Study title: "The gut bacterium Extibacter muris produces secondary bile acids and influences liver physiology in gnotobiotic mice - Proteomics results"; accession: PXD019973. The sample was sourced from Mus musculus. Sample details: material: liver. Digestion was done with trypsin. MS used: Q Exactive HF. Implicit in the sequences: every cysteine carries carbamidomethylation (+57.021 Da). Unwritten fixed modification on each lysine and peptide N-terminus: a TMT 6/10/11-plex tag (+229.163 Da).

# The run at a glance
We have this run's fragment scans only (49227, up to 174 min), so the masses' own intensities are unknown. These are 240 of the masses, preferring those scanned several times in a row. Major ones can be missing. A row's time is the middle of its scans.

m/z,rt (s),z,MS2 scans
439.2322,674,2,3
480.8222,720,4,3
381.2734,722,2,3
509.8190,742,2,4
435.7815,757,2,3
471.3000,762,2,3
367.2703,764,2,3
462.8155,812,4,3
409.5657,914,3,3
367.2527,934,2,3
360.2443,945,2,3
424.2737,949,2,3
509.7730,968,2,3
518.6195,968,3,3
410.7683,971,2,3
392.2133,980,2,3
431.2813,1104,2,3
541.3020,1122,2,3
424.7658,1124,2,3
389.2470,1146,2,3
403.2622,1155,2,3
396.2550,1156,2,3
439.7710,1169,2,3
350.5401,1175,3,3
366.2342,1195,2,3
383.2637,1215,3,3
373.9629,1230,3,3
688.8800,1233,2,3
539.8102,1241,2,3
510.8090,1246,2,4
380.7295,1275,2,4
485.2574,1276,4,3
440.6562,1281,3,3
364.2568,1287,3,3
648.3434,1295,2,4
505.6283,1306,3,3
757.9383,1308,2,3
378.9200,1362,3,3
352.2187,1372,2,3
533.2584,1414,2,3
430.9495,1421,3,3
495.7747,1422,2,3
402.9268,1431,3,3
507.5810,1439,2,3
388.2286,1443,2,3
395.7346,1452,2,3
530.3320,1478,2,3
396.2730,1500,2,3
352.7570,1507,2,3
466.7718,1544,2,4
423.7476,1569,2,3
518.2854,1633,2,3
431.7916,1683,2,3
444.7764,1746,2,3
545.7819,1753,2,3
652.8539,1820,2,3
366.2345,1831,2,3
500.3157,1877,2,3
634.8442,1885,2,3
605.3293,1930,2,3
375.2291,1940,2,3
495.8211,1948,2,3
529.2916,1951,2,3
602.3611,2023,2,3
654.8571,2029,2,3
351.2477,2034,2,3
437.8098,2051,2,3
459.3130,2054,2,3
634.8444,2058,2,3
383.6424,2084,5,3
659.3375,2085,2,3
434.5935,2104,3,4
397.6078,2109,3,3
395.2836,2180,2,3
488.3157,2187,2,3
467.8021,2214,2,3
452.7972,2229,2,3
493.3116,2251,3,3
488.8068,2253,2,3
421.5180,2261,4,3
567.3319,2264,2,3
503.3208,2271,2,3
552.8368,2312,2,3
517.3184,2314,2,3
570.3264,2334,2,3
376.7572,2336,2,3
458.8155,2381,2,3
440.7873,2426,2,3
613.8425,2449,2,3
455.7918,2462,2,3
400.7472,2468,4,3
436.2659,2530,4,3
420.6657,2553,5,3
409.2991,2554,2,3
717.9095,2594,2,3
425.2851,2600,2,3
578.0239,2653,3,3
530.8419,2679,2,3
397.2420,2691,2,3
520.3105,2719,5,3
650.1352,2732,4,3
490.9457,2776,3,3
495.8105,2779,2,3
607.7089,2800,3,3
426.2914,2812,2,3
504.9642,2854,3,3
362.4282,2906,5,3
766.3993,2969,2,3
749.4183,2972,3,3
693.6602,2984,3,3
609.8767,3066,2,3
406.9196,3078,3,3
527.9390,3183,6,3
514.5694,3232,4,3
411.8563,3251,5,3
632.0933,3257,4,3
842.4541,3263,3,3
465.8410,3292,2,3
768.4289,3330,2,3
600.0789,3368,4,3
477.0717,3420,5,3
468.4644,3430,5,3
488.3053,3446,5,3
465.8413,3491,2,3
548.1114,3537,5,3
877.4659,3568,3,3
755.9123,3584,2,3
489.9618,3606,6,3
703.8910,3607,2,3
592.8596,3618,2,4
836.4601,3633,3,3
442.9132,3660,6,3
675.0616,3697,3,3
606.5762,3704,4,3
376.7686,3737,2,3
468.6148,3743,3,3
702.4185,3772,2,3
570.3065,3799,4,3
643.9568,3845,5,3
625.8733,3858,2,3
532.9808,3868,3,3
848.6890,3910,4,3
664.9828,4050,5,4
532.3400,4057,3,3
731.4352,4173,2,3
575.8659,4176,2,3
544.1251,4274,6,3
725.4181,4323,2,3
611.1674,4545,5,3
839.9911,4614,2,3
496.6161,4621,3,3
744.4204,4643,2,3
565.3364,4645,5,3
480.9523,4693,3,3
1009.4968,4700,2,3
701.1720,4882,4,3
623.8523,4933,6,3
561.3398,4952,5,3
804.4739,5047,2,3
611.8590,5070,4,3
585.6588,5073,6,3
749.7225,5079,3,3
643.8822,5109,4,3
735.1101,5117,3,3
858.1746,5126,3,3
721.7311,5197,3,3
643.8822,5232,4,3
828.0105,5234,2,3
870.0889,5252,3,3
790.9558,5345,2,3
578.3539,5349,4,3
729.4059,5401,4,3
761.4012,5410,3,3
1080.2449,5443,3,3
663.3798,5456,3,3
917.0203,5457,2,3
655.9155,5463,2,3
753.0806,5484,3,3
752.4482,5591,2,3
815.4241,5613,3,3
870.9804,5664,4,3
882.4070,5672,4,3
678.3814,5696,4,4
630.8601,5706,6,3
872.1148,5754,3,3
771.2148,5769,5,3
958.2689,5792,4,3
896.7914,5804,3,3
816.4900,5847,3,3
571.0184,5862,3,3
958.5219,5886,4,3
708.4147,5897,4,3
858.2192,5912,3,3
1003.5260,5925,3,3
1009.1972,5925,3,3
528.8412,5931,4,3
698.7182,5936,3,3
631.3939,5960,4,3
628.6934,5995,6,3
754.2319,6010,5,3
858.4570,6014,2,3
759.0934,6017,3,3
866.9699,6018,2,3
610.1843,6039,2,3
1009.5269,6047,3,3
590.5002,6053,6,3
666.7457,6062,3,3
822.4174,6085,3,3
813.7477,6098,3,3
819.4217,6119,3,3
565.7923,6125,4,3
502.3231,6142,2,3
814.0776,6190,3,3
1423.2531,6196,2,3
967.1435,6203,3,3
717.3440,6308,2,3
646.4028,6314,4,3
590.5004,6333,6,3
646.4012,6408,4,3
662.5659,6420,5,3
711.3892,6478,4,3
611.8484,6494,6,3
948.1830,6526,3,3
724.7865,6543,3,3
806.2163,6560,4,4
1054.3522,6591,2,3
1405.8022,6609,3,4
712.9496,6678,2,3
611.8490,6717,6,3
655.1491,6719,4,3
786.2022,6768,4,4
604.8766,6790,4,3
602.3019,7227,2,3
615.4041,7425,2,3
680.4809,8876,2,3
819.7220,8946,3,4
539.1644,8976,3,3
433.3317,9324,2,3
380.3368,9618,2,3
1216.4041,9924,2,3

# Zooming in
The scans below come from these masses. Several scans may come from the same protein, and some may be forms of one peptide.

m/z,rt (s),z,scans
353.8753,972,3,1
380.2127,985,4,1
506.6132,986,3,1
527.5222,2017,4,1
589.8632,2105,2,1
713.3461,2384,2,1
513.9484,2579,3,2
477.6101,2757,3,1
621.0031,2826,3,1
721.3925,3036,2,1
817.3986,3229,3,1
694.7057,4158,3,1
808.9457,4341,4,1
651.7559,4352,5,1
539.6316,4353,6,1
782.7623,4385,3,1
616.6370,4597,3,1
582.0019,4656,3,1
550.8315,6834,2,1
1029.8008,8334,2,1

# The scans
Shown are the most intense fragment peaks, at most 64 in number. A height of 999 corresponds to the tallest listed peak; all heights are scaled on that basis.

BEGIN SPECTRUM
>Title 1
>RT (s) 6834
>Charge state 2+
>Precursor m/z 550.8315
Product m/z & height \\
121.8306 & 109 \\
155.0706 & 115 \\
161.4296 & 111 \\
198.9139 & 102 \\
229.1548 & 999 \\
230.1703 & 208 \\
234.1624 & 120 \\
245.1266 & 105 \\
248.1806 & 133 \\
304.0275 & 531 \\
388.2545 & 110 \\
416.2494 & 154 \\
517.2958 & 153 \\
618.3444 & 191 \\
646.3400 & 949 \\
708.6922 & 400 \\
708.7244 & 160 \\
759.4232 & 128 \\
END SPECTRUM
Ions assigned: 229.1548 is y2 +PL, 416.2494 is b1 +W, 517.2958 is b2 +T, 646.3400 is b3 +E, 759.4232 is b4 +L, 388.2545 is a1, 618.3444 is a3, 230.1703 is tag ion
Interpretation: WTELLPL, probability 0.98
From: Ribonuclease inhibitor (Rnh1, Q91VI7)

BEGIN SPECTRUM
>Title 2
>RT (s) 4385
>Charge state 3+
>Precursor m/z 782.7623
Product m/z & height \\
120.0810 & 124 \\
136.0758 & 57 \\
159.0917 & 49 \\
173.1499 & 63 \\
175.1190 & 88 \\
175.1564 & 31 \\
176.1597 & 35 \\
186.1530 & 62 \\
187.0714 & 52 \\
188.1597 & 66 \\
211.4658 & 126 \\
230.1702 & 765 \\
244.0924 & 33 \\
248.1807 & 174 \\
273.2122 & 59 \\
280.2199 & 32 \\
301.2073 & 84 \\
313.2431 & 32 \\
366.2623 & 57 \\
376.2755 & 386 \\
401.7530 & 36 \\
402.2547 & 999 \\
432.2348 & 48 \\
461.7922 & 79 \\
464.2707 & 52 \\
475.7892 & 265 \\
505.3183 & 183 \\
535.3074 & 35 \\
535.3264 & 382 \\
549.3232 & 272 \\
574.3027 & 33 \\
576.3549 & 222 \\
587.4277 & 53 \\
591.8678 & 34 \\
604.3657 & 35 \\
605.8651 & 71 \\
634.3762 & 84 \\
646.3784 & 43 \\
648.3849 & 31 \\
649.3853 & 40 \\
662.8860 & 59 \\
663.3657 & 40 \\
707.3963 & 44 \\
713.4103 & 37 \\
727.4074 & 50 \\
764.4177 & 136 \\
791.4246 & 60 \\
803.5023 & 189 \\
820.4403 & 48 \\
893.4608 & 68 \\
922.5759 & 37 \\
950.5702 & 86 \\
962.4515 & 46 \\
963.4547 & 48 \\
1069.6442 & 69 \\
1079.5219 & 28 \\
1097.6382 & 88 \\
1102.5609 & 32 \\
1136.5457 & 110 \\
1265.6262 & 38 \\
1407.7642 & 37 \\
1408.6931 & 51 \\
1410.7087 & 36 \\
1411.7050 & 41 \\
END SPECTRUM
Ions assigned: 376.2755 is y1 +K, 505.3183 is y2 +E, 576.3549 is y3 +A, 707.3963 is y4 +M, 764.4177 is y5 +G, 893.4608 is y6 +E, 1079.5219 is y8 +GE, 1136.5457 is y9 +G, 587.4277 is b1 +K, 803.5023 is b3 +TD, 402.2547 is b3 2+, 950.5702 is b4 +F, 475.7892 is b4 2+, 1097.6382 is b5 +F, 549.3232 is b5 2+, 605.8651 is b6 2+ +I, 634.3762 is b7 2+ +G, 662.8860 is b8 2+ +G, 727.4074 is b9 2+ +E, 820.4403 is b11 2+ +EG, 922.5759 is a4, 1069.6442 is a5, 187.0714 is int. GE, 244.0924 is int. GGE, 120.0810 is imm F, 230.1702 is tag ion
Interpretation: KTDFFIGGEEGMAEK, probability 0.99
From: Nuclear migration protein nudC (Nudc, O35685)

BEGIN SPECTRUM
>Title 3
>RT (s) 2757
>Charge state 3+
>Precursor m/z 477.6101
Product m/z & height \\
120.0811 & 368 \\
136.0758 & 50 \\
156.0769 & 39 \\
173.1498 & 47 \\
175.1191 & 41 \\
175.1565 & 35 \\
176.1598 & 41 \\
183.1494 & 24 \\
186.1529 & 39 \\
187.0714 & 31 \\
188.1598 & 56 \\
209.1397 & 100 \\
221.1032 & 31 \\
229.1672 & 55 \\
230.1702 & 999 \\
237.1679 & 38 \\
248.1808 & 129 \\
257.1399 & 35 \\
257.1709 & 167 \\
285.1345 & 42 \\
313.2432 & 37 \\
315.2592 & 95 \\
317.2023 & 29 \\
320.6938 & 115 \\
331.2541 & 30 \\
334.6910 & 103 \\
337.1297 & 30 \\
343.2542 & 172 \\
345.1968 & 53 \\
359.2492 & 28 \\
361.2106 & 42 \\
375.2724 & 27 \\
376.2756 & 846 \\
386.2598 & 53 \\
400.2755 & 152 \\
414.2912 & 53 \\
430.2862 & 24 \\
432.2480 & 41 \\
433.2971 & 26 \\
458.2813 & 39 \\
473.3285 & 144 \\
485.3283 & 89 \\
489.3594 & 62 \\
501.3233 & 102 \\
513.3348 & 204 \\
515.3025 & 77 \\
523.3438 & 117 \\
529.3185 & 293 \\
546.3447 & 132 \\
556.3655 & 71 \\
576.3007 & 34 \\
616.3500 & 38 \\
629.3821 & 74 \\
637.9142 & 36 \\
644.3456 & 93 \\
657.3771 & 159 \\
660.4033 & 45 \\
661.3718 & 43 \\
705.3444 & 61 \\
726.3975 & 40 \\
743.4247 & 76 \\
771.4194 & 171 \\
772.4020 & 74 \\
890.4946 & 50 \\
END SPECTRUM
Ions assigned: 376.2756 is y1 +K, 513.3348 is y2 +H, 257.1709 is y2 2+, 660.4033 is y3 +F, 343.2542 is b1 +L, 400.2755 is b2 +G, 529.3185 is b3 +E, 657.3771 is b4 +Q, 771.4194 is b5 +N, 359.2492 is y1-NH3, 315.2592 is a1, 501.3233 is a3, 629.3821 is a4, 743.4247 is a5, 187.0714 is int. GE, 257.1399 is int. FH-CO, 285.1345 is int. FH, 120.0811 is imm F, 230.1702 is tag ion
Interpretation: LGEQNFHK, probability 0.99
From: Collagen alpha-2(VI) chain (Col6a2, Q02788)

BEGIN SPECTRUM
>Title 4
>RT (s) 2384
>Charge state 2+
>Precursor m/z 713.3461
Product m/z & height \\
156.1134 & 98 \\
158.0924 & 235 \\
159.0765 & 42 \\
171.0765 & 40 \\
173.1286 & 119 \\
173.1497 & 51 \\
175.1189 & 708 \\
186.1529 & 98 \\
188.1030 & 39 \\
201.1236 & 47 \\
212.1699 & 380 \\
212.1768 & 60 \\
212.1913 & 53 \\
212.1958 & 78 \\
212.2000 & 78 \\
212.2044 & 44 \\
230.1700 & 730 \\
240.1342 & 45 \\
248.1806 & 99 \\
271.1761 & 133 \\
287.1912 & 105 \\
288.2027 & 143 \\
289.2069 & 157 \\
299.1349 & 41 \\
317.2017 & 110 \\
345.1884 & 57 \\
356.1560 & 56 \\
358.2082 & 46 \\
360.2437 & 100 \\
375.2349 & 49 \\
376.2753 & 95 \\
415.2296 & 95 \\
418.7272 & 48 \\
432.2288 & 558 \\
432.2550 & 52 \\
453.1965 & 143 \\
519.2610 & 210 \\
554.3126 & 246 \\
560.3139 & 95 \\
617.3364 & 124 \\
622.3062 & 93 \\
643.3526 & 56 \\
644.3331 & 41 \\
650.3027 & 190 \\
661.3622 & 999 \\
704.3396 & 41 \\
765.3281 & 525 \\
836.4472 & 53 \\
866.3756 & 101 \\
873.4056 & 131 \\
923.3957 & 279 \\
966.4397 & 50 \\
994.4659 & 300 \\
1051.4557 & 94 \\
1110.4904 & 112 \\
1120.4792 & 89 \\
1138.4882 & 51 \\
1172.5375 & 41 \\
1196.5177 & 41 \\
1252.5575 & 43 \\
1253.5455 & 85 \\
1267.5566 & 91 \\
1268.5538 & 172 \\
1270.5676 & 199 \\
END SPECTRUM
Ions assigned: 175.1189 is y1 +R, 288.2027 is y2 +I, 375.2349 is y3 +S, 432.2550 is y4 +G, 560.3139 is y6 +GA, 661.3622 is y7 +T, 994.4659 is y10 +SMD, 317.2017 is b1 +S, 432.2288 is b2 +D, 519.2610 is b3 +S, 650.3027 is b4 +M, 765.3281 is b5 +D, 866.3756 is b6 +T, 923.3957 is b7 +G, 1051.4557 is b9 +AG, 1138.4882 is b10 +S, 158.0924 is y1-NH3, 271.1761 is y2-NH3, 358.2082 is y3-NH3, 415.2296 is y4-NH3, 643.3526 is y7-H2O, 644.3331 is y7-NH3, 1120.4792 is b10-H2O, 289.2069 is a1, 622.3062 is a4, 1110.4904 is a10, 704.3396 is precursor-H2O 2+, 159.0765 is int. TG, 173.1286 is int. SI-CO, 201.1236 is int. SI, 230.1700 is tag ion
Interpretation: SDSMDTGAGSIR, probability 0.99
From: ATPase inhibitor, mitochondrial (Atp5if1, O35143)

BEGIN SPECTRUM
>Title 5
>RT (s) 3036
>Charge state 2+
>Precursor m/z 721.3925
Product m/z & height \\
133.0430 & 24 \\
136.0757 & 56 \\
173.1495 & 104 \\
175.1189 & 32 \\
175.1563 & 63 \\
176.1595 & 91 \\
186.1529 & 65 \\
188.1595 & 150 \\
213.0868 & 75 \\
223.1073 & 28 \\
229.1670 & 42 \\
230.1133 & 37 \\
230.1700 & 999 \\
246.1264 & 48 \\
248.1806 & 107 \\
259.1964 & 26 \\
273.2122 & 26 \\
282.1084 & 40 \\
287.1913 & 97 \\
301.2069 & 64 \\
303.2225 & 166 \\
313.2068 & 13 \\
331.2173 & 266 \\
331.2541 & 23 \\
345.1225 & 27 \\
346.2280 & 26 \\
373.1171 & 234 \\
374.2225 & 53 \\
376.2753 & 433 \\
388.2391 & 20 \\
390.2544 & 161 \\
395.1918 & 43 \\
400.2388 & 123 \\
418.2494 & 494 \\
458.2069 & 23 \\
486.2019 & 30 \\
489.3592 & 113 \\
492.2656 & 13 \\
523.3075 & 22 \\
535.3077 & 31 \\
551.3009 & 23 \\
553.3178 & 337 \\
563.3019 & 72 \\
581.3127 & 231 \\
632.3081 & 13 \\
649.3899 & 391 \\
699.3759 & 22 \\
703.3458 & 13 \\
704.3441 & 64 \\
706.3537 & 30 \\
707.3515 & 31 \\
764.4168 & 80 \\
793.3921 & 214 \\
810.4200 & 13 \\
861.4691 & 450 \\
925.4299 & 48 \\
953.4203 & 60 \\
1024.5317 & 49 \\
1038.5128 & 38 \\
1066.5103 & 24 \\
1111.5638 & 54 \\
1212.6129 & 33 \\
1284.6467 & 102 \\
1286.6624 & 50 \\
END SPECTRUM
Ions assigned: 376.2753 is y1 +K, 489.3592 is y2 +I, 649.3899 is y3 +C, 764.4168 is y4 +D, 861.4691 is y5 +P, 1024.5317 is y6 +Y, 1111.5638 is y7 +S, 331.2173 is b1 +T, 418.2494 is b2 +S, 581.3127 is b3 +Y, 793.3921 is b5 +PD, 953.4203 is b6 +C, 1066.5103 is b7 +I, 400.2388 is b2-H2O, 563.3019 is b3-H2O, 303.2225 is a1, 390.2544 is a2, 553.3178 is a3, 925.4299 is a6, 1038.5128 is a7, 213.0868 is int. PD, 373.1171 is int. PDC, 486.2019 is int. PDCI, 133.0430 is imm C(cam), 136.0757 is imm Y, 230.1700 is tag ion
Interpretation: TSYPDCIK, probability 0.99
From: Serotransferrin (Tf, Q921I1)

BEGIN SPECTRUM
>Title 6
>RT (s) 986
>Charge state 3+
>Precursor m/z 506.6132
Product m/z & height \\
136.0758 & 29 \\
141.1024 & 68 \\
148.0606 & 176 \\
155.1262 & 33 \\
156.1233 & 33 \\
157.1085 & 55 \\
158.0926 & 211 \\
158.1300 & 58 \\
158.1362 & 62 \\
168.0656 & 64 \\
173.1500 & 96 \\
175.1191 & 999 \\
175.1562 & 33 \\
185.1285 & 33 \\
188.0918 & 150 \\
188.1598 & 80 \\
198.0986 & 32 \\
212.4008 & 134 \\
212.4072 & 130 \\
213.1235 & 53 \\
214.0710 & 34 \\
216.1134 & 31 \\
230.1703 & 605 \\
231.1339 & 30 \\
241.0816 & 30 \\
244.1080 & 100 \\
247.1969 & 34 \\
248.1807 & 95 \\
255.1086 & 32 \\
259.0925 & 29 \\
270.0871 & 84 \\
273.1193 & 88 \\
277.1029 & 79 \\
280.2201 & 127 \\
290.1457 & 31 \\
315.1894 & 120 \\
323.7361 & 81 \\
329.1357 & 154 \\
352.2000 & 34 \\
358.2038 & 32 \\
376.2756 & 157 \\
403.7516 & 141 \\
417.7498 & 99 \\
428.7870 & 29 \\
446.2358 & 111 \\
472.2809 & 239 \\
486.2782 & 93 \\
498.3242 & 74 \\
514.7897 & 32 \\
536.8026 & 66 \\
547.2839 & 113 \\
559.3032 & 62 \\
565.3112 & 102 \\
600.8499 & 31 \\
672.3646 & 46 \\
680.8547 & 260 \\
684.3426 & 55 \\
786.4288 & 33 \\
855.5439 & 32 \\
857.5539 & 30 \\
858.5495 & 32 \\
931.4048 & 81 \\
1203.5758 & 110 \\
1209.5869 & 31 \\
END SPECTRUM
Ions assigned: 175.1191 is y1 +R, 290.1457 is y2 +D, 446.2358 is y4 +GV, 547.2839 is y5 +T, 684.3426 is y6 +H, 931.4048 is y8 +SC, 417.7498 is b3 2+ +KSC, 486.2782 is b4 2+ +H, 536.8026 is b5 2+ +T, 565.3112 is b6 2+ +G, 672.3646 is b8 2+ +VD, 157.1085 is y1-H2O, 158.0926 is y1-NH3, 273.1193 is y2-NH3, 230.1703 is tag ion
Interpretation: KSCHTGVDR, probability 0.99
From: Serotransferrin (Tf, Q921I1)

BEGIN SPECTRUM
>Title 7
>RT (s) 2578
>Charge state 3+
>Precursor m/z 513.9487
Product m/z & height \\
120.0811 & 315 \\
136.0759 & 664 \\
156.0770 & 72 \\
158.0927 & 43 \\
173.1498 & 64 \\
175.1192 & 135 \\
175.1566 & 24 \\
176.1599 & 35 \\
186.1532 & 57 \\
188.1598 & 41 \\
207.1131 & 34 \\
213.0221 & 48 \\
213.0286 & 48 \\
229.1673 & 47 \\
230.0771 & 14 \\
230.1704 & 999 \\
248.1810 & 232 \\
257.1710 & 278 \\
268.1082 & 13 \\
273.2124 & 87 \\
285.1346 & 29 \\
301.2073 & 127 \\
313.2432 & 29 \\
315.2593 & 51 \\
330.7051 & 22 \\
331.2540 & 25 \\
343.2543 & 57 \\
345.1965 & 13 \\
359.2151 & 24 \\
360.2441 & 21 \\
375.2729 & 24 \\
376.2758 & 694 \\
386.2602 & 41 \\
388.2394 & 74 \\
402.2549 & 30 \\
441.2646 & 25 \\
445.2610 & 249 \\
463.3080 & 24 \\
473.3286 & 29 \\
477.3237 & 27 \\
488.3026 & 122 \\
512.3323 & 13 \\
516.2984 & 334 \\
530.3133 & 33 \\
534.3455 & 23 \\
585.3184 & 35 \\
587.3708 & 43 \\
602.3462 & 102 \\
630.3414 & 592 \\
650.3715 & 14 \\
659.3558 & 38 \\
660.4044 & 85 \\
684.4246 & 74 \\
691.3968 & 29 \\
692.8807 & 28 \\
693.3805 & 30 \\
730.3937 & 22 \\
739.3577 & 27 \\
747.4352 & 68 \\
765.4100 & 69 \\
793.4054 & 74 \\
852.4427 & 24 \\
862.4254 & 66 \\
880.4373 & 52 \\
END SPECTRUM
Ions assigned: 376.2758 is y1 +K, 257.1710 is y2 2+ +H, 660.4044 is y3 +F, 330.7051 is y3 2+, 747.4352 is y4 +S, 301.2073 is b1 +A, 388.2394 is b2 +S, 445.2610 is b3 +G, 516.2984 is b4 +A, 630.3414 is b5 +N, 793.4054 is b6 +Y, 880.4373 is b7 +S, 862.4254 is b7-H2O, 273.2124 is a1, 360.2441 is a2, 488.3026 is a4, 602.3462 is a5, 765.4100 is a6, 852.4427 is a7, 285.1346 is int. FH, 120.0811 is imm F, 136.0759 is imm Y, 230.1704 is tag ion
Interpretation: ASGANYSFHK, probability 0.99
From: Drebrin-like protein (Dbnl, Q62418)

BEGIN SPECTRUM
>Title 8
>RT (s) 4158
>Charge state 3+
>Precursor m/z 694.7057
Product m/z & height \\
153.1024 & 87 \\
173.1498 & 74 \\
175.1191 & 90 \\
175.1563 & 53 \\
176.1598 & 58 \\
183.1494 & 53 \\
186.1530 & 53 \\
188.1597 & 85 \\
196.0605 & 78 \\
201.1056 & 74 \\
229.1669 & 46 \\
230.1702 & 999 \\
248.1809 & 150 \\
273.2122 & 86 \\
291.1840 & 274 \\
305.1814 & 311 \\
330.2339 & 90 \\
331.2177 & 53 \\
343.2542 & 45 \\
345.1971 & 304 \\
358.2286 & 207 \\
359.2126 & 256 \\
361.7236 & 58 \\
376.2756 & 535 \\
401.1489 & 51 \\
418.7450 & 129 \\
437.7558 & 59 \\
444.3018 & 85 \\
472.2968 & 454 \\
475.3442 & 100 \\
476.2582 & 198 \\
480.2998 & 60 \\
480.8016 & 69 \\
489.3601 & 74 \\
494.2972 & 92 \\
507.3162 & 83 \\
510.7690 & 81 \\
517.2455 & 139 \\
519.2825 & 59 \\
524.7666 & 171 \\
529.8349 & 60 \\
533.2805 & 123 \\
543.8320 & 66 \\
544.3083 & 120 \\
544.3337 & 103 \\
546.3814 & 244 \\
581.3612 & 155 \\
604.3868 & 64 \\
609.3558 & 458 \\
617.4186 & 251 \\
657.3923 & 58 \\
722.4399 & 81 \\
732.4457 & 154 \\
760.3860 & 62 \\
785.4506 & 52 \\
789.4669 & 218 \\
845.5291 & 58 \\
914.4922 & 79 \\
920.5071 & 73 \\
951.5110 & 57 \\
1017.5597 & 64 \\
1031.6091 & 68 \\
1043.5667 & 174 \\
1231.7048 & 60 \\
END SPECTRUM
Ions assigned: 376.2756 is y1 +K, 489.3601 is y2 +L, 546.3814 is y3 +G, 617.4186 is y4 +A, 732.4457 is y5 +D, 789.4669 is y6 +G, 920.5071 is y7 +M, 1017.5597 is y8 +P, 359.2126 is b1 +E, 472.2968 is b2 +L, 609.3558 is b3 +H, 305.1814 is b3 2+, 722.4399 is b4 +L, 361.7236 is b4 2+, 418.7450 is b5 2+ +N, 951.5110 is b6 +D, 476.2582 is b6 2+, 533.2805 is b7 2+ +N, 524.7666 is b7-NH3 2+, 331.2177 is a1, 444.3018 is a2, 581.3612 is a3, 401.1489 is int. PMGD, 230.1702 is tag ion
Interpretation: ELHLNDNPMGDAGLK, probability 0.99
From: Ribonuclease inhibitor (Rnh1, Q91VI7)
Probably co-isolated: QWLQEVK [z=2] - 475.3442 is y2, 544.3083 is b2, 604.3868 is y3, 657.3923 is b3, 785.4506 is b4, 845.5291 is y5, 914.4922 is b5, 1031.6091 is y6

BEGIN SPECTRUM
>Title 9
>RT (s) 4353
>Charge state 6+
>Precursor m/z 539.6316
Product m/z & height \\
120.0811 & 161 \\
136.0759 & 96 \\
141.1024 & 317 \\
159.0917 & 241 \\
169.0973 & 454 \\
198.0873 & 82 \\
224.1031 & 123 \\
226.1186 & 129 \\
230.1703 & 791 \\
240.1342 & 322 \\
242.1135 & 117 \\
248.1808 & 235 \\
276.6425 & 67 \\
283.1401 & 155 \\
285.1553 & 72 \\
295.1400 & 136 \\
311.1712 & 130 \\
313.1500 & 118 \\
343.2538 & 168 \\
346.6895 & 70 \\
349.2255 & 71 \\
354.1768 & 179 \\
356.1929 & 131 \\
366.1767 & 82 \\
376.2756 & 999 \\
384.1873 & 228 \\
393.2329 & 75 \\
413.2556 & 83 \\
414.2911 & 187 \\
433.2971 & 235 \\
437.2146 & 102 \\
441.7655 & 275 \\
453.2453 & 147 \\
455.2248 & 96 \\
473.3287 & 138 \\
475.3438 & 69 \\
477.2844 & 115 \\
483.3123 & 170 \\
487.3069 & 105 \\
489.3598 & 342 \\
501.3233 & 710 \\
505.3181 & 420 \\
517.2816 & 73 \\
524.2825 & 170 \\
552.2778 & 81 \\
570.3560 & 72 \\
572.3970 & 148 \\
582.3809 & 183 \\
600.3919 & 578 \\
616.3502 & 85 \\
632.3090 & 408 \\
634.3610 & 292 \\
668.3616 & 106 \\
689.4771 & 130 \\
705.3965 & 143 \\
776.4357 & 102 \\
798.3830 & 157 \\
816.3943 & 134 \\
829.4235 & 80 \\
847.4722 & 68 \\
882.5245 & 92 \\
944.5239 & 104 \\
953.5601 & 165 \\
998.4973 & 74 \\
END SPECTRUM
Ions assigned: 376.2756 is y1 +K, 505.3181 is y2 +E, 634.3610 is y3 +E, 705.3965 is y4 +A, 776.4357 is y5 +A, 847.4722 is y6 +A, 944.5239 is y7 +P, 343.2538 is b1 +L, 414.2911 is b2 +A, 501.3233 is b3 +S, 600.3919 is b4 +V, 882.5245 is b8, 953.5601 is b9 +A, 487.3069 is y2-H2O, 616.3502 is y3-H2O, 483.3123 is b3-H2O, 582.3809 is b4-H2O, 473.3287 is a3, 572.3970 is a4, 224.1031 is int. PGS-H2O, 226.1186 is int. PAG, 240.1342 is int. AAP, 242.1135 is int. PGS, 283.1401 is int. PAGG, 285.1553 is int. GGAV, 311.1712 is int. AAPA, 313.1500 is int. APGS, 354.1768 is int. PAGGA, 384.1873 is int. PGSAA, 453.2453 is int. PAGGAV, 455.2248 is int. PAAGSA, 230.1703 is tag ion
Interpretation: LASVPAGGAVAVSAAPGSAAPAAGSAPAAAEEK, probability 0.90
From: Large ribosomal subunit protein P2 (Rplp2, P99027)

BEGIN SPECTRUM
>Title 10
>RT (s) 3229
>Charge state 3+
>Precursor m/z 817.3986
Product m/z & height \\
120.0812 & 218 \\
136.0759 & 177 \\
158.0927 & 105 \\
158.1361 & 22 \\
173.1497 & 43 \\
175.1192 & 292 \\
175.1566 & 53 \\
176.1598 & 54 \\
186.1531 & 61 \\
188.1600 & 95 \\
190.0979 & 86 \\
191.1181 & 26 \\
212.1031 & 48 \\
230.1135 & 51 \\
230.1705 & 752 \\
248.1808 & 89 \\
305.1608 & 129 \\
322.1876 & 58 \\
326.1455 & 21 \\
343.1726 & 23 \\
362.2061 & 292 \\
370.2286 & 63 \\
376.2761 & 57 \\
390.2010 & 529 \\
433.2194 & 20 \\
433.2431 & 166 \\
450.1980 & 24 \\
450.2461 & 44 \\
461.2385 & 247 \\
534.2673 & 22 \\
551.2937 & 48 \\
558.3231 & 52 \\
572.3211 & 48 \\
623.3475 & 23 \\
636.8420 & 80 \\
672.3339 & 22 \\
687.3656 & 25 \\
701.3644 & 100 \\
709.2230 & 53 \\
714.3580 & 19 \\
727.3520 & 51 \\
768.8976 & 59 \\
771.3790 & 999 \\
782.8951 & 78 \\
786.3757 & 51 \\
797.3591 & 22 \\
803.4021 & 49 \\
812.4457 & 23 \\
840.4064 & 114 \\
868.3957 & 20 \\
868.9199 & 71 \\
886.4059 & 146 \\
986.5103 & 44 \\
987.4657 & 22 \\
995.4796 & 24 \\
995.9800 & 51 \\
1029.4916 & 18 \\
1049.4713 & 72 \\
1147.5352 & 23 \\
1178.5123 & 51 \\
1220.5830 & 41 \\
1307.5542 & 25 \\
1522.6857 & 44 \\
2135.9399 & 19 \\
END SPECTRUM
Ions assigned: 175.1192 is y1 +R, 322.1876 is y2 +F, 450.2461 is y4 +GA, 551.2937 is y5 +T, 714.3580 is y6 +Y, 771.3790 is y7 +G, 886.4059 is y8 +N(deam), 1049.4713 is y9 +Y, 1178.5123 is y10 +E, 1307.5542 is y11 +E, 995.4796 is y15 2+, 390.2010 is b1 +C, 461.2385 is b2 +A, 672.3339 is b4 +PN, 786.3757 is b5 +N, 572.3211 is b6 2+ +K, 636.8420 is b7 2+ +E, 701.3644 is b8 2+ +E, 782.8951 is b9 2+ +Y, 840.4064 is b10 2+ +N(deam), 868.9199 is b11 2+ +G, 1029.4916 is b14 2+ +YTG, 158.0927 is y1-NH3, 305.1608 is y2-NH3, 433.2194 is y4-NH3, 534.2673 is y5-NH3, 868.3957 is y8-H2O, 362.2061 is a1, 433.2431 is a2, 212.1031 is int. PN, 230.1135 is int. TGA, 326.1455 is int. PNN, 812.4457 is int. PNNKE, 120.0812 is imm F, 136.0759 is imm Y, 230.1705 is tag ion, 995.9800 is y15 2+ 13C
Interpretation: CAPNNKEEYN(deam)GYTGAFR, probability 0.99
From: Serotransferrin (Tf, Q921I1)

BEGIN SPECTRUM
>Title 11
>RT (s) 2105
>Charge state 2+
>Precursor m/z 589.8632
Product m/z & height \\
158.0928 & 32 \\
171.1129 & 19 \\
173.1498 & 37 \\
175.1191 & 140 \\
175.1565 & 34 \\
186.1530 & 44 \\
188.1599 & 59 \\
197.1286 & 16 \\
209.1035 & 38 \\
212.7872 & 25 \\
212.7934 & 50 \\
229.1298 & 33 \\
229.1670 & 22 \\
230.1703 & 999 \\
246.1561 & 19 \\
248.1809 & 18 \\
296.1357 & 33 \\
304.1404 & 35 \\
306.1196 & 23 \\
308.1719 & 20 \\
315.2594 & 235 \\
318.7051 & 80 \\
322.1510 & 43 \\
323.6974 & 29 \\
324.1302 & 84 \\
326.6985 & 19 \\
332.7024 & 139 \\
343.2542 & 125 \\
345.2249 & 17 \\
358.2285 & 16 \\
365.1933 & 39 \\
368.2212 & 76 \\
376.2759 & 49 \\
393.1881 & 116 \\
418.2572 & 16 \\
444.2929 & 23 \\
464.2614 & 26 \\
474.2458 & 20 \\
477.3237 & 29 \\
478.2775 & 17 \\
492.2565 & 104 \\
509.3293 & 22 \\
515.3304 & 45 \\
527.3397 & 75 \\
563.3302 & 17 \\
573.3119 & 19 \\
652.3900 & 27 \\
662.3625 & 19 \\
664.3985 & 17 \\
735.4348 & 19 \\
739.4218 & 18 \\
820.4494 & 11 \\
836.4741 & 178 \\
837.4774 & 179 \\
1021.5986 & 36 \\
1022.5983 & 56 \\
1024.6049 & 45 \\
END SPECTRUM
Ions assigned: 175.1191 is y1 +R, 246.1561 is y2 +A, 345.2249 is y3 +V, 444.2929 is y4 +V, 515.3304 is y5 +A, 652.3900 is y6 +H, 326.6985 is y6 2+, 739.4218 is y7 +S, 836.4741 is y8 +P, 343.2542 is b1 +I, 527.3397 is b3 +PS, 664.3985 is b4 +H, 332.7024 is b4 2+, 735.4348 is b5 +A, 368.2212 is b5 2+, 158.0928 is y1-NH3, 229.1298 is y2-NH3, 509.3293 is b3-H2O, 323.6974 is b4-H2O 2+, 315.2594 is a1, 296.1357 is int. SHA, 304.1404 is int. PSH-H2O, 308.1719 is int. HAV, 322.1510 is int. PSH, 393.1881 is int. PSHA, 492.2565 is int. PSHAV, 230.1703 is tag ion, 837.4774 is y8 13C
Interpretation: IPSHAVVAR, probability 0.99
From: Serotransferrin (Tf, Q921I1)

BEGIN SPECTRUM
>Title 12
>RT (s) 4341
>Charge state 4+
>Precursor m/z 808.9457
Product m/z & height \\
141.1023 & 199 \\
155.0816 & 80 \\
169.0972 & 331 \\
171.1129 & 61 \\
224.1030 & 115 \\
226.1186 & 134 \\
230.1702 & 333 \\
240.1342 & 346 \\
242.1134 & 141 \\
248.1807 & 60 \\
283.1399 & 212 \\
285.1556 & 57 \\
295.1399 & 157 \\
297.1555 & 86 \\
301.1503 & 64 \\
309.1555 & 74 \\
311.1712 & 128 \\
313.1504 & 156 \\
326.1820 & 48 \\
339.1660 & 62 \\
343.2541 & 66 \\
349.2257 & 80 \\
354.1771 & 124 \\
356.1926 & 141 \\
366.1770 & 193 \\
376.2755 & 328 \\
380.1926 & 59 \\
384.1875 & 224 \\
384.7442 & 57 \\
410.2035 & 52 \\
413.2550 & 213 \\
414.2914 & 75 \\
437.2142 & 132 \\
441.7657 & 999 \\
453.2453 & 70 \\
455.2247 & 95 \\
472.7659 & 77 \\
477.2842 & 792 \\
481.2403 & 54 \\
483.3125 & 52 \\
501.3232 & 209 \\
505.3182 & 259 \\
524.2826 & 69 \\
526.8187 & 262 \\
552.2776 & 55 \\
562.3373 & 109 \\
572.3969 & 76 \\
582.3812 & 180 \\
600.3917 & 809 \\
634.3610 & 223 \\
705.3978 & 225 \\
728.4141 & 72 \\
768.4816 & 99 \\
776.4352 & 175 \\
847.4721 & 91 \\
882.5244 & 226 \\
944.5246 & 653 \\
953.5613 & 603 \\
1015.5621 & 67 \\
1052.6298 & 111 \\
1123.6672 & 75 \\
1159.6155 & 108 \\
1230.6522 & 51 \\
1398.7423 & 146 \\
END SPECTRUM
Same neutral mass as scan 9, at another charge and at about the same time. Recurring here: that scan's b9, y1, y2, y3, y4, y5, y6 and y7.
Ions assigned: 376.2755 is y1 +K, 505.3182 is y2 +E, 634.3610 is y3 +E, 705.3978 is y4 +A, 776.4352 is y5 +A, 847.4721 is y6 +A, 944.5246 is y7 +P, 472.7659 is y7 2+, 1015.5621 is y8 +A, 1159.6155 is y10 +GS, 1230.6522 is y11 +A, 1398.7423 is y13 +PA, 343.2541 is b1 +L, 414.2914 is b2 +A, 501.3232 is b3 +S, 600.3917 is b4 +V, 768.4816 is b6 +PA, 882.5244 is b8 +GG, 953.5613 is b9 +A, 1052.6298 is b10 +V, 1123.6672 is b11 +A, 483.3125 is b3-H2O, 582.3812 is b4-H2O, 572.3969 is a4, 141.1023 is int. PA-CO, 155.0816 is int. PG, 169.0972 is int. PA, 171.1129 is int. AV, 224.1030 is int. PGS-H2O, 226.1186 is int. PAG, 240.1342 is int. AAP, 242.1134 is int. PGS, 283.1399 is int. PAGG, 285.1556 is int. GGAV, 297.1555 is int. AAPG, 311.1712 is int. AAPA, 313.1504 is int. APGS, 354.1771 is int. PAGGA, 384.1875 is int. PGSAA, 453.2453 is int. PAGGAV, 455.2247 is int. PAAGSA, 481.2403 is int. PGSAAP, 230.1702 is tag ion
Interpretation: LASVPAGGAVAVSAAPGSAAPAAGSAPAAAEEK, probability 0.99
From: Large ribosomal subunit protein P2 (Rplp2, P99027)

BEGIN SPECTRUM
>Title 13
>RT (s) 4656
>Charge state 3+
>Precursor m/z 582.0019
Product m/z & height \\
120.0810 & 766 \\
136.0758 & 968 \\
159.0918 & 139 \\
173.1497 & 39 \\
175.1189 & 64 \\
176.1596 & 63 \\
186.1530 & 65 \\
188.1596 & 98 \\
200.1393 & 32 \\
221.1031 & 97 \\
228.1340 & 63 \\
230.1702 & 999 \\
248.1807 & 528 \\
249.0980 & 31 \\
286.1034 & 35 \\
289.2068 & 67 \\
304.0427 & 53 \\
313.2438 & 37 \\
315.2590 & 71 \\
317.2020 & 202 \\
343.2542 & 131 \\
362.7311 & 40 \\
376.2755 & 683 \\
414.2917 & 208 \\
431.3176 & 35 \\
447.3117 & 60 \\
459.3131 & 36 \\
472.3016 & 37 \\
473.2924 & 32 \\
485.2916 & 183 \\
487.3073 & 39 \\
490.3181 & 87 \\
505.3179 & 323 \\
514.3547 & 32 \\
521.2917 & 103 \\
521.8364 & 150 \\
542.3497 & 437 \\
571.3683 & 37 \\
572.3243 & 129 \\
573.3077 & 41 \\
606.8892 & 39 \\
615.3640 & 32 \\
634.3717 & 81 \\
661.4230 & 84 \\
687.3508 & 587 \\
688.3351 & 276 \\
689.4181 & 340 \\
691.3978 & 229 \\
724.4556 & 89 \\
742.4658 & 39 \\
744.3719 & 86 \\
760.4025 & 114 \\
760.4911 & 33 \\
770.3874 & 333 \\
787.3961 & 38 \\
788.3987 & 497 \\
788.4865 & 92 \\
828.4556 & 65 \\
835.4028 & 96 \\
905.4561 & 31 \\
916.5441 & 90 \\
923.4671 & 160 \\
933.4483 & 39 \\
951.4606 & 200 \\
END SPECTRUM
Ions assigned: 376.2755 is y1 +K, 505.3179 is y2 +E, 691.3978 is y3 +W, 828.4556 is y4 +H, 343.2542 is b1 +L, 414.2917 is b2 +A, 542.3497 is b3 +Q, 689.4181 is b4 +F, 788.4865 is b5 +V, 916.5441 is b6 +Q, 487.3073 is y2-H2O, 315.2590 is a1, 514.3547 is a3, 661.4230 is a4, 760.4911 is a5, 120.0810 is imm F, 159.0918 is imm W, 230.1702 is tag ion
Interpretation: LAQFVQHWEK, probability 0.99
From: Spectrin alpha chain, erythrocytic 1 (Spta1, P08032)

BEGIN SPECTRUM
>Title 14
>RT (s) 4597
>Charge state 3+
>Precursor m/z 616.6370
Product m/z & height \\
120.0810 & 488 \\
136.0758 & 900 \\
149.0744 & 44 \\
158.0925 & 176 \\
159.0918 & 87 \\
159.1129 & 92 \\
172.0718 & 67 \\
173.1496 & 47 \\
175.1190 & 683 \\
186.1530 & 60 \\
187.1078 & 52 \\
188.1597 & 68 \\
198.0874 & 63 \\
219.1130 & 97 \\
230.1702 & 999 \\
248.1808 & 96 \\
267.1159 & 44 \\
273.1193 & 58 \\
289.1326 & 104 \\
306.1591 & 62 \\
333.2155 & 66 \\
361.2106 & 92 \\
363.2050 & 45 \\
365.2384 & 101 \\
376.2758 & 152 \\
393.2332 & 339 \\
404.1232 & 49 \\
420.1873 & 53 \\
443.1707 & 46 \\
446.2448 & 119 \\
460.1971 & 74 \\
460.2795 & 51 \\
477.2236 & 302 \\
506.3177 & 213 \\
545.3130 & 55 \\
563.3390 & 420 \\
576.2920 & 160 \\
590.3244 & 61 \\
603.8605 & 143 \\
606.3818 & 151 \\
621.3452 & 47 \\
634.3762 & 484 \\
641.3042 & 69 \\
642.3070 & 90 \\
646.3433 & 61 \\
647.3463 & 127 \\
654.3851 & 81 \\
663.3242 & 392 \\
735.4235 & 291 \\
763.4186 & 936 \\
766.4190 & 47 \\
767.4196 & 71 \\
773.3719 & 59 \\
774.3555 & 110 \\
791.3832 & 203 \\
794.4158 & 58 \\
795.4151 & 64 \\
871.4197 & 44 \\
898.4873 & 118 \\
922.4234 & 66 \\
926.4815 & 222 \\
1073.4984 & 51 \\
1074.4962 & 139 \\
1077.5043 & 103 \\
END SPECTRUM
Ions assigned: 175.1190 is y1 +R, 306.1591 is y2 +M, 477.2236 is y4 +GN, 576.2920 is y5 +V, 663.3242 is y6 +S, 791.3832 is y7 +Q, 922.4234 is y8 +M, 393.2332 is b1 +Y, 506.3177 is b2 +L, 563.3390 is b3 +G, 634.3762 is b4 +A, 763.4186 is b5 +E, 926.4815 is b6 +Y, 158.0925 is y1-NH3, 289.1326 is y2-NH3, 460.1971 is y4-NH3, 773.3719 is y7-H2O, 774.3555 is y7-NH3, 365.2384 is a1, 606.3818 is a4, 735.4235 is a5, 898.4873 is a6, 159.1129 is int. SV-CO, 172.0718 is int. GN, 187.1078 is int. SV, 136.0758 is imm Y, 230.1702 is tag ion
Interpretation: YLGAEYMQSVGNMR, probability 0.99
From: Serotransferrin (Tf, Q921I1)

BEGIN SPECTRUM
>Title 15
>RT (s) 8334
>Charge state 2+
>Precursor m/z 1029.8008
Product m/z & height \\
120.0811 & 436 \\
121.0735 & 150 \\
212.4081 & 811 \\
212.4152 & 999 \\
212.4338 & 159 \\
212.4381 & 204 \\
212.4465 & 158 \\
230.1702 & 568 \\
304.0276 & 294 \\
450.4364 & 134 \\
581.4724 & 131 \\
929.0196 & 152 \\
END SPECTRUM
Ions assigned: no ion series assigned
Interpretation: unassigned

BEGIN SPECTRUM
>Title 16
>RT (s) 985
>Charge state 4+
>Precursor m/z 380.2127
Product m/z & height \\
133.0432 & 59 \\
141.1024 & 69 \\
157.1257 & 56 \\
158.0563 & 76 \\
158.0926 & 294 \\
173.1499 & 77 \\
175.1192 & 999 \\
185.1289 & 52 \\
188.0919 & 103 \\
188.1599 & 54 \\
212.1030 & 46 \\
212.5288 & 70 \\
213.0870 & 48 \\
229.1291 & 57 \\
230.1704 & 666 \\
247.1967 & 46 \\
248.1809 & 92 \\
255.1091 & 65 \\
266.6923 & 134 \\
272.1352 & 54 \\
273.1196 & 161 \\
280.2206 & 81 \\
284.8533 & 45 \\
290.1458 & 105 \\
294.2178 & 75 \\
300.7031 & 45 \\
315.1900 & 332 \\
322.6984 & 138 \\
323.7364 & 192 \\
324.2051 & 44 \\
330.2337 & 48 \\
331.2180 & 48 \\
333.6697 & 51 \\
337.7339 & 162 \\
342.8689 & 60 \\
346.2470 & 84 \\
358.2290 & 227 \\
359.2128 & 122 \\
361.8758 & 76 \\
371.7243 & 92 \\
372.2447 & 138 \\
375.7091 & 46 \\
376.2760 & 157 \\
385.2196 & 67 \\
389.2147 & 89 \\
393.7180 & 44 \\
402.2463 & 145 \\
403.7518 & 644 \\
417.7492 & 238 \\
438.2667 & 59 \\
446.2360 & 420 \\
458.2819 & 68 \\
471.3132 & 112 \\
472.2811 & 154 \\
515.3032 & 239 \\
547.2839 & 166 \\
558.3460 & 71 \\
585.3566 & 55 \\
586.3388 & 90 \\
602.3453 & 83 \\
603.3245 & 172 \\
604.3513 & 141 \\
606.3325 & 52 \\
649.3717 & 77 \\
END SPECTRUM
The same neutral mass as scan 6, in a different charge state and at about the same time. The peaks in common include that scan's b3 2+, y1, y2, y4 and y5.
Ions assigned: 175.1192 is y1 +R, 290.1458 is y2 +D, 389.2147 is y3 +V, 446.2360 is y4 +G, 547.2839 is y5 +T, 294.2178 is b1 2+ +K, 337.7339 is b2 2+ +S, 417.7492 is b3 2+ +C, 158.0926 is y1-NH3, 272.1352 is y2-H2O, 273.1196 is y2-NH3, 333.6697 is y6-H2O 2+, 606.3325 is b7-NH3 2+, 375.7091 is precursor-H2O 4+, 133.0432 is imm C(cam), 230.1704 is tag ion
Interpretation: KSCHTGVDR, probability 0.99
From: Serotransferrin (Tf, Q921I1)

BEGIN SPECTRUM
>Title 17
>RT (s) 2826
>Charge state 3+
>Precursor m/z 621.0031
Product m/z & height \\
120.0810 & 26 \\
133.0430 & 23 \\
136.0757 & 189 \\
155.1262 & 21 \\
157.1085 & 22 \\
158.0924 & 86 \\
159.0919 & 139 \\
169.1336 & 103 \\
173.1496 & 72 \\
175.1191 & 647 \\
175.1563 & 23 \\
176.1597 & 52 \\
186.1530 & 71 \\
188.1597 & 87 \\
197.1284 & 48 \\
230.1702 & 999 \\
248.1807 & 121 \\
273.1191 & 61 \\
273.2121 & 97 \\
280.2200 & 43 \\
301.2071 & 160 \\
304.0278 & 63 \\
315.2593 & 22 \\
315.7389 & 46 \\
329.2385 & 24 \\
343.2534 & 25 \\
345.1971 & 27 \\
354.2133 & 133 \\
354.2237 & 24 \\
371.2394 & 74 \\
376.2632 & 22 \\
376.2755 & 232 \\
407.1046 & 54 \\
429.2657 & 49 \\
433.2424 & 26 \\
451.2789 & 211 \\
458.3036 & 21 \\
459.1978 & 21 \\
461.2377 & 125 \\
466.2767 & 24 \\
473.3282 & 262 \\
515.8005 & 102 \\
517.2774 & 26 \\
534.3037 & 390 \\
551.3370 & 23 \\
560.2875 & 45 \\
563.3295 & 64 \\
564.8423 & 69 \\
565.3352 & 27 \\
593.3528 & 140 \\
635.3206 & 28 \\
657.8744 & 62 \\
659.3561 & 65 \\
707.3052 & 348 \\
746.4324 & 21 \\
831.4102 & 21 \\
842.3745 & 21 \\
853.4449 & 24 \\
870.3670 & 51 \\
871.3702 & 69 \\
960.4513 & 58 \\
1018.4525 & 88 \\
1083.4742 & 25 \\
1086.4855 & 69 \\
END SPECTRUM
Ions assigned: 175.1191 is y1 +R, 831.4102 is y7, 960.4513 is y8 +E, 301.2071 is b1 +A, 451.2789 is b4 2+ +KQD, 515.8005 is b5 2+ +E, 565.3352 is b6 2+ +V, 657.8744 is b8 2+ +NA, 157.1085 is y1-H2O, 158.0924 is y1-NH3, 273.1191 is y2-NH3, 459.1978 is y3-NH3, 273.2121 is a1, 159.0919 is imm W, 230.1702 is tag ion
Interpretation: AKQDEVNAAWDR, probability 0.98
From: Spectrin alpha chain, erythrocytic 1 (Spta1, P08032)

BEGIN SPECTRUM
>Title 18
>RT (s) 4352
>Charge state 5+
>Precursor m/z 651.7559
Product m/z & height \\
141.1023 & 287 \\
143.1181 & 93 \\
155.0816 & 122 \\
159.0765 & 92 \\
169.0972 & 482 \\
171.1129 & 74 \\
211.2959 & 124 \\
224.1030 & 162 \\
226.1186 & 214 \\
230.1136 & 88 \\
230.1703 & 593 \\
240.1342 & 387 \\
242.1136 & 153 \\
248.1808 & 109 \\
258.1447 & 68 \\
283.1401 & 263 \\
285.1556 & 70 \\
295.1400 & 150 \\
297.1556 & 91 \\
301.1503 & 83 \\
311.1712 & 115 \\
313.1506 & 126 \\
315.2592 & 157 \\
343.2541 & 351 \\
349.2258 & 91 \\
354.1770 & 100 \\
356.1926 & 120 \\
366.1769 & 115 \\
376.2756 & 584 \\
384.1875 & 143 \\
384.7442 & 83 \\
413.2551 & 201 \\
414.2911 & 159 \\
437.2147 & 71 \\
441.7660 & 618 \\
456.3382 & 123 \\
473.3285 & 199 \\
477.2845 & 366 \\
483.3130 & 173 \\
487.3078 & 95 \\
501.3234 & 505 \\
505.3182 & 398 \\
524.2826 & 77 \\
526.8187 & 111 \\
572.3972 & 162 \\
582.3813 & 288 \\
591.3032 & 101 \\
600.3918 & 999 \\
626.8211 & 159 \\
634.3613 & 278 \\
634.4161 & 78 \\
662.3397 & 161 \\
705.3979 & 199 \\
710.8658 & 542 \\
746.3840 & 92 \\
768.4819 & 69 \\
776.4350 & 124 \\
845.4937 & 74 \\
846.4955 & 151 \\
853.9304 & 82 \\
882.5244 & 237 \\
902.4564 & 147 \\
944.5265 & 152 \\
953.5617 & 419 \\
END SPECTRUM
Ions assigned: no ion series assigned
Interpretation: unknown

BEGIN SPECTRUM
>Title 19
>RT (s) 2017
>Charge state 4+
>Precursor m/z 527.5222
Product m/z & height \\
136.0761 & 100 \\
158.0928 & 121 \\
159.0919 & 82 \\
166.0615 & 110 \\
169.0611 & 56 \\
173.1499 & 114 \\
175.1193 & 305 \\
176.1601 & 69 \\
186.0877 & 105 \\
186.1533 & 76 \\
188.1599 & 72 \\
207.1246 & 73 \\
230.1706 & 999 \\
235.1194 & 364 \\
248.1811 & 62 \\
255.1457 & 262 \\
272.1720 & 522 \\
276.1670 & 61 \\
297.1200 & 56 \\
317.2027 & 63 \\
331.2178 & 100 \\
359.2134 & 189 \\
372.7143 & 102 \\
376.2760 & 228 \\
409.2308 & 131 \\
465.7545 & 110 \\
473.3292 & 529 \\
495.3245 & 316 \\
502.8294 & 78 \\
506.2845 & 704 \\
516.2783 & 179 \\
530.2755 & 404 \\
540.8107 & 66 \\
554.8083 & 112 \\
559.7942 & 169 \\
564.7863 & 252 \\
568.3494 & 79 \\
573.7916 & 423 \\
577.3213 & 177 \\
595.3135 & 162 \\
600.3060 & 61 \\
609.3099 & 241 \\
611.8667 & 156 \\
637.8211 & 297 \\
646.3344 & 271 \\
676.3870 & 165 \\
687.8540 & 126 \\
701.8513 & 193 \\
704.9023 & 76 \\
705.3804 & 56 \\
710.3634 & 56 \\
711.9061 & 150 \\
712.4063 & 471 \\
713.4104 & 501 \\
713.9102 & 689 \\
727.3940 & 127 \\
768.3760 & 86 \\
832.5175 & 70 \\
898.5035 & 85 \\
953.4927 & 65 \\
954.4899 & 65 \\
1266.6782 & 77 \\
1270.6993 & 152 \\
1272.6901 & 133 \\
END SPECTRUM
Ions assigned: 175.1193 is y1 +R, 272.1720 is y2 +P, 409.2308 is y3 +H, 506.2845 is y4 +P, 577.3213 is y5 +A, 705.3804 is y6 +Q, 331.2178 is b1 +T, 372.7143 is b4 2+ +RQE, 465.7545 is b5 2+ +W, 530.2755 is b6 2+ +E, 573.7916 is b7 2+ +S, 609.3099 is b8 2+ +A, 637.8211 is b9 2+ +G, 701.8513 is b10 2+ +Q, 158.0928 is y1-NH3, 255.1457 is y2-NH3, 727.3940 is b4-NH3, 564.7863 is b7-H2O 2+, 600.3060 is b8-H2O 2+, 159.0919 is imm W, 230.1706 is tag ion
Interpretation: TRQEWESAGQQAPHPR, probability 0.99
From: Drebrin-like protein (Dbnl, Q62418)

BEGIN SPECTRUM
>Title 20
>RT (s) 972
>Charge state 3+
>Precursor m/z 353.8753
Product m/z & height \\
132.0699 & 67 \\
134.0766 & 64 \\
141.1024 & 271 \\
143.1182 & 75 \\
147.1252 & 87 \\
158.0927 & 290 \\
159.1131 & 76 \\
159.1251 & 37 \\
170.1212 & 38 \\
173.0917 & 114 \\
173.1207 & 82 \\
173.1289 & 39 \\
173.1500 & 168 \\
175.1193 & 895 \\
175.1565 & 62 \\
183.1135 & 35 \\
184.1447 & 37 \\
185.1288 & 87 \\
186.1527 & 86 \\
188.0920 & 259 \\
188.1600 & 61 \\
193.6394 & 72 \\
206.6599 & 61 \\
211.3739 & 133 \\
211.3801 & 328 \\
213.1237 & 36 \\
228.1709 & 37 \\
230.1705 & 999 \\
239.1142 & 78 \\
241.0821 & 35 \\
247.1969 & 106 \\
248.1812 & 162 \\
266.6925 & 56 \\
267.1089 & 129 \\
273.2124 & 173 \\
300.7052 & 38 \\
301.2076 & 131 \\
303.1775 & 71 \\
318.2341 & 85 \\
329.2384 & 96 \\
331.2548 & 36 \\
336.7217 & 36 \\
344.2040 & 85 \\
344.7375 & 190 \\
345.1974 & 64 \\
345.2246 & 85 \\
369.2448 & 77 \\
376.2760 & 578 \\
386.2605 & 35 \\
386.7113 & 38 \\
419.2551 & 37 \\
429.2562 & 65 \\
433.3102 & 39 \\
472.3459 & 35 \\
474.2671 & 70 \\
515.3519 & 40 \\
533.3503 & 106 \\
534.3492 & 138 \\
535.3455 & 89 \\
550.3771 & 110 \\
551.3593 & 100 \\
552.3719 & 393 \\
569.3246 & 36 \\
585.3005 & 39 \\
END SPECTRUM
Ions assigned: 175.1193 is y1 +R, 345.2246 is y3 +GI, 474.2671 is y4 +E, 301.2076 is b1 +A, 386.7113 is b5 2+, 158.0927 is y1-NH3, 585.3005 is y5-H2O, 569.3246 is b3-NH3, 273.2124 is a1, 230.1705 is tag ion
Interpretation: AREEGIR, probability 0.95
From: Collagen alpha-2(VI) chain (Col6a2, Q02788) (or a close relative)

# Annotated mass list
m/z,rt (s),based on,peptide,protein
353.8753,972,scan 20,AREEGIR,Col6a2 (or a close relative)
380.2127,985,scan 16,KSCHTGVDR,Tf
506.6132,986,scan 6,KSCHTGVDR,Tf
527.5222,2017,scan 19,TRQEWESAGQQAPHPR,Dbnl
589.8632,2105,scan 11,IPSHAVVAR,Tf
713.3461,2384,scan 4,SDSMDTGAGSIR,Atp5if1
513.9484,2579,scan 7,ASGANYSFHK,Dbnl
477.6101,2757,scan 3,LGEQNFHK,Col6a2
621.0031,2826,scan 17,AKQDEVNAAWDR,Spta1
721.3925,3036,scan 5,TSYPDCIK,Tf
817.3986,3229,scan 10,CAPNNKEEYN(deam)GYTGAFR,Tf
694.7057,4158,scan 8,ELHLNDNPMGDAGLK,Rnh1
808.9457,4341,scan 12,LASVPAGGAVAVSAAPGSAAPAAGSAPAAAEEK,Rplp2
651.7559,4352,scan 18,not assigned,-
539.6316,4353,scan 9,LASVPAGGAVAVSAAPGSAAPAAGSAPAAAEEK,Rplp2
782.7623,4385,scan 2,KTDFFIGGEEGMAEK,Nudc
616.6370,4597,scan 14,YLGAEYMQSVGNMR,Tf
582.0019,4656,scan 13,LAQFVQHWEK,Spta1
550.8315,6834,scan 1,WTELLPL,Rnh1
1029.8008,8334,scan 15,not assigned,-

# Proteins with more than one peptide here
- Scans 1 and 8: 2 peptides of Ribonuclease inhibitor (Rnh1, Q91VI7). These scans cover residues 15-21 and 112-126 of its 456 residues.
- Scans 3 and 20: 2 peptides of Collagen alpha-2(VI) chain (Col6a2, Q02788). These scans cover residues 195-201 and 859-866 of its 1034 residues. 1 of the peptides could also come from a close relative.
- Scans 5, 6, 10, 11, 14 and 16: 5 peptides of Serotransferrin (Tf, Q921I1). These scans cover residues 62-69, 265-273, 470-478, 526-542 and 668-681 of its 697 residues.
- Scans 7 and 19: 2 peptides of Drebrin-like protein (Dbnl, Q62418). These scans cover residues 135-144 and 251-266 of its 436 residues.
- Scans 13 and 17: 2 peptides of Spectrin alpha chain, erythrocytic 1 (Spta1, P08032). These scans cover residues 235-246 and 1792-1801 of its 2415 residues.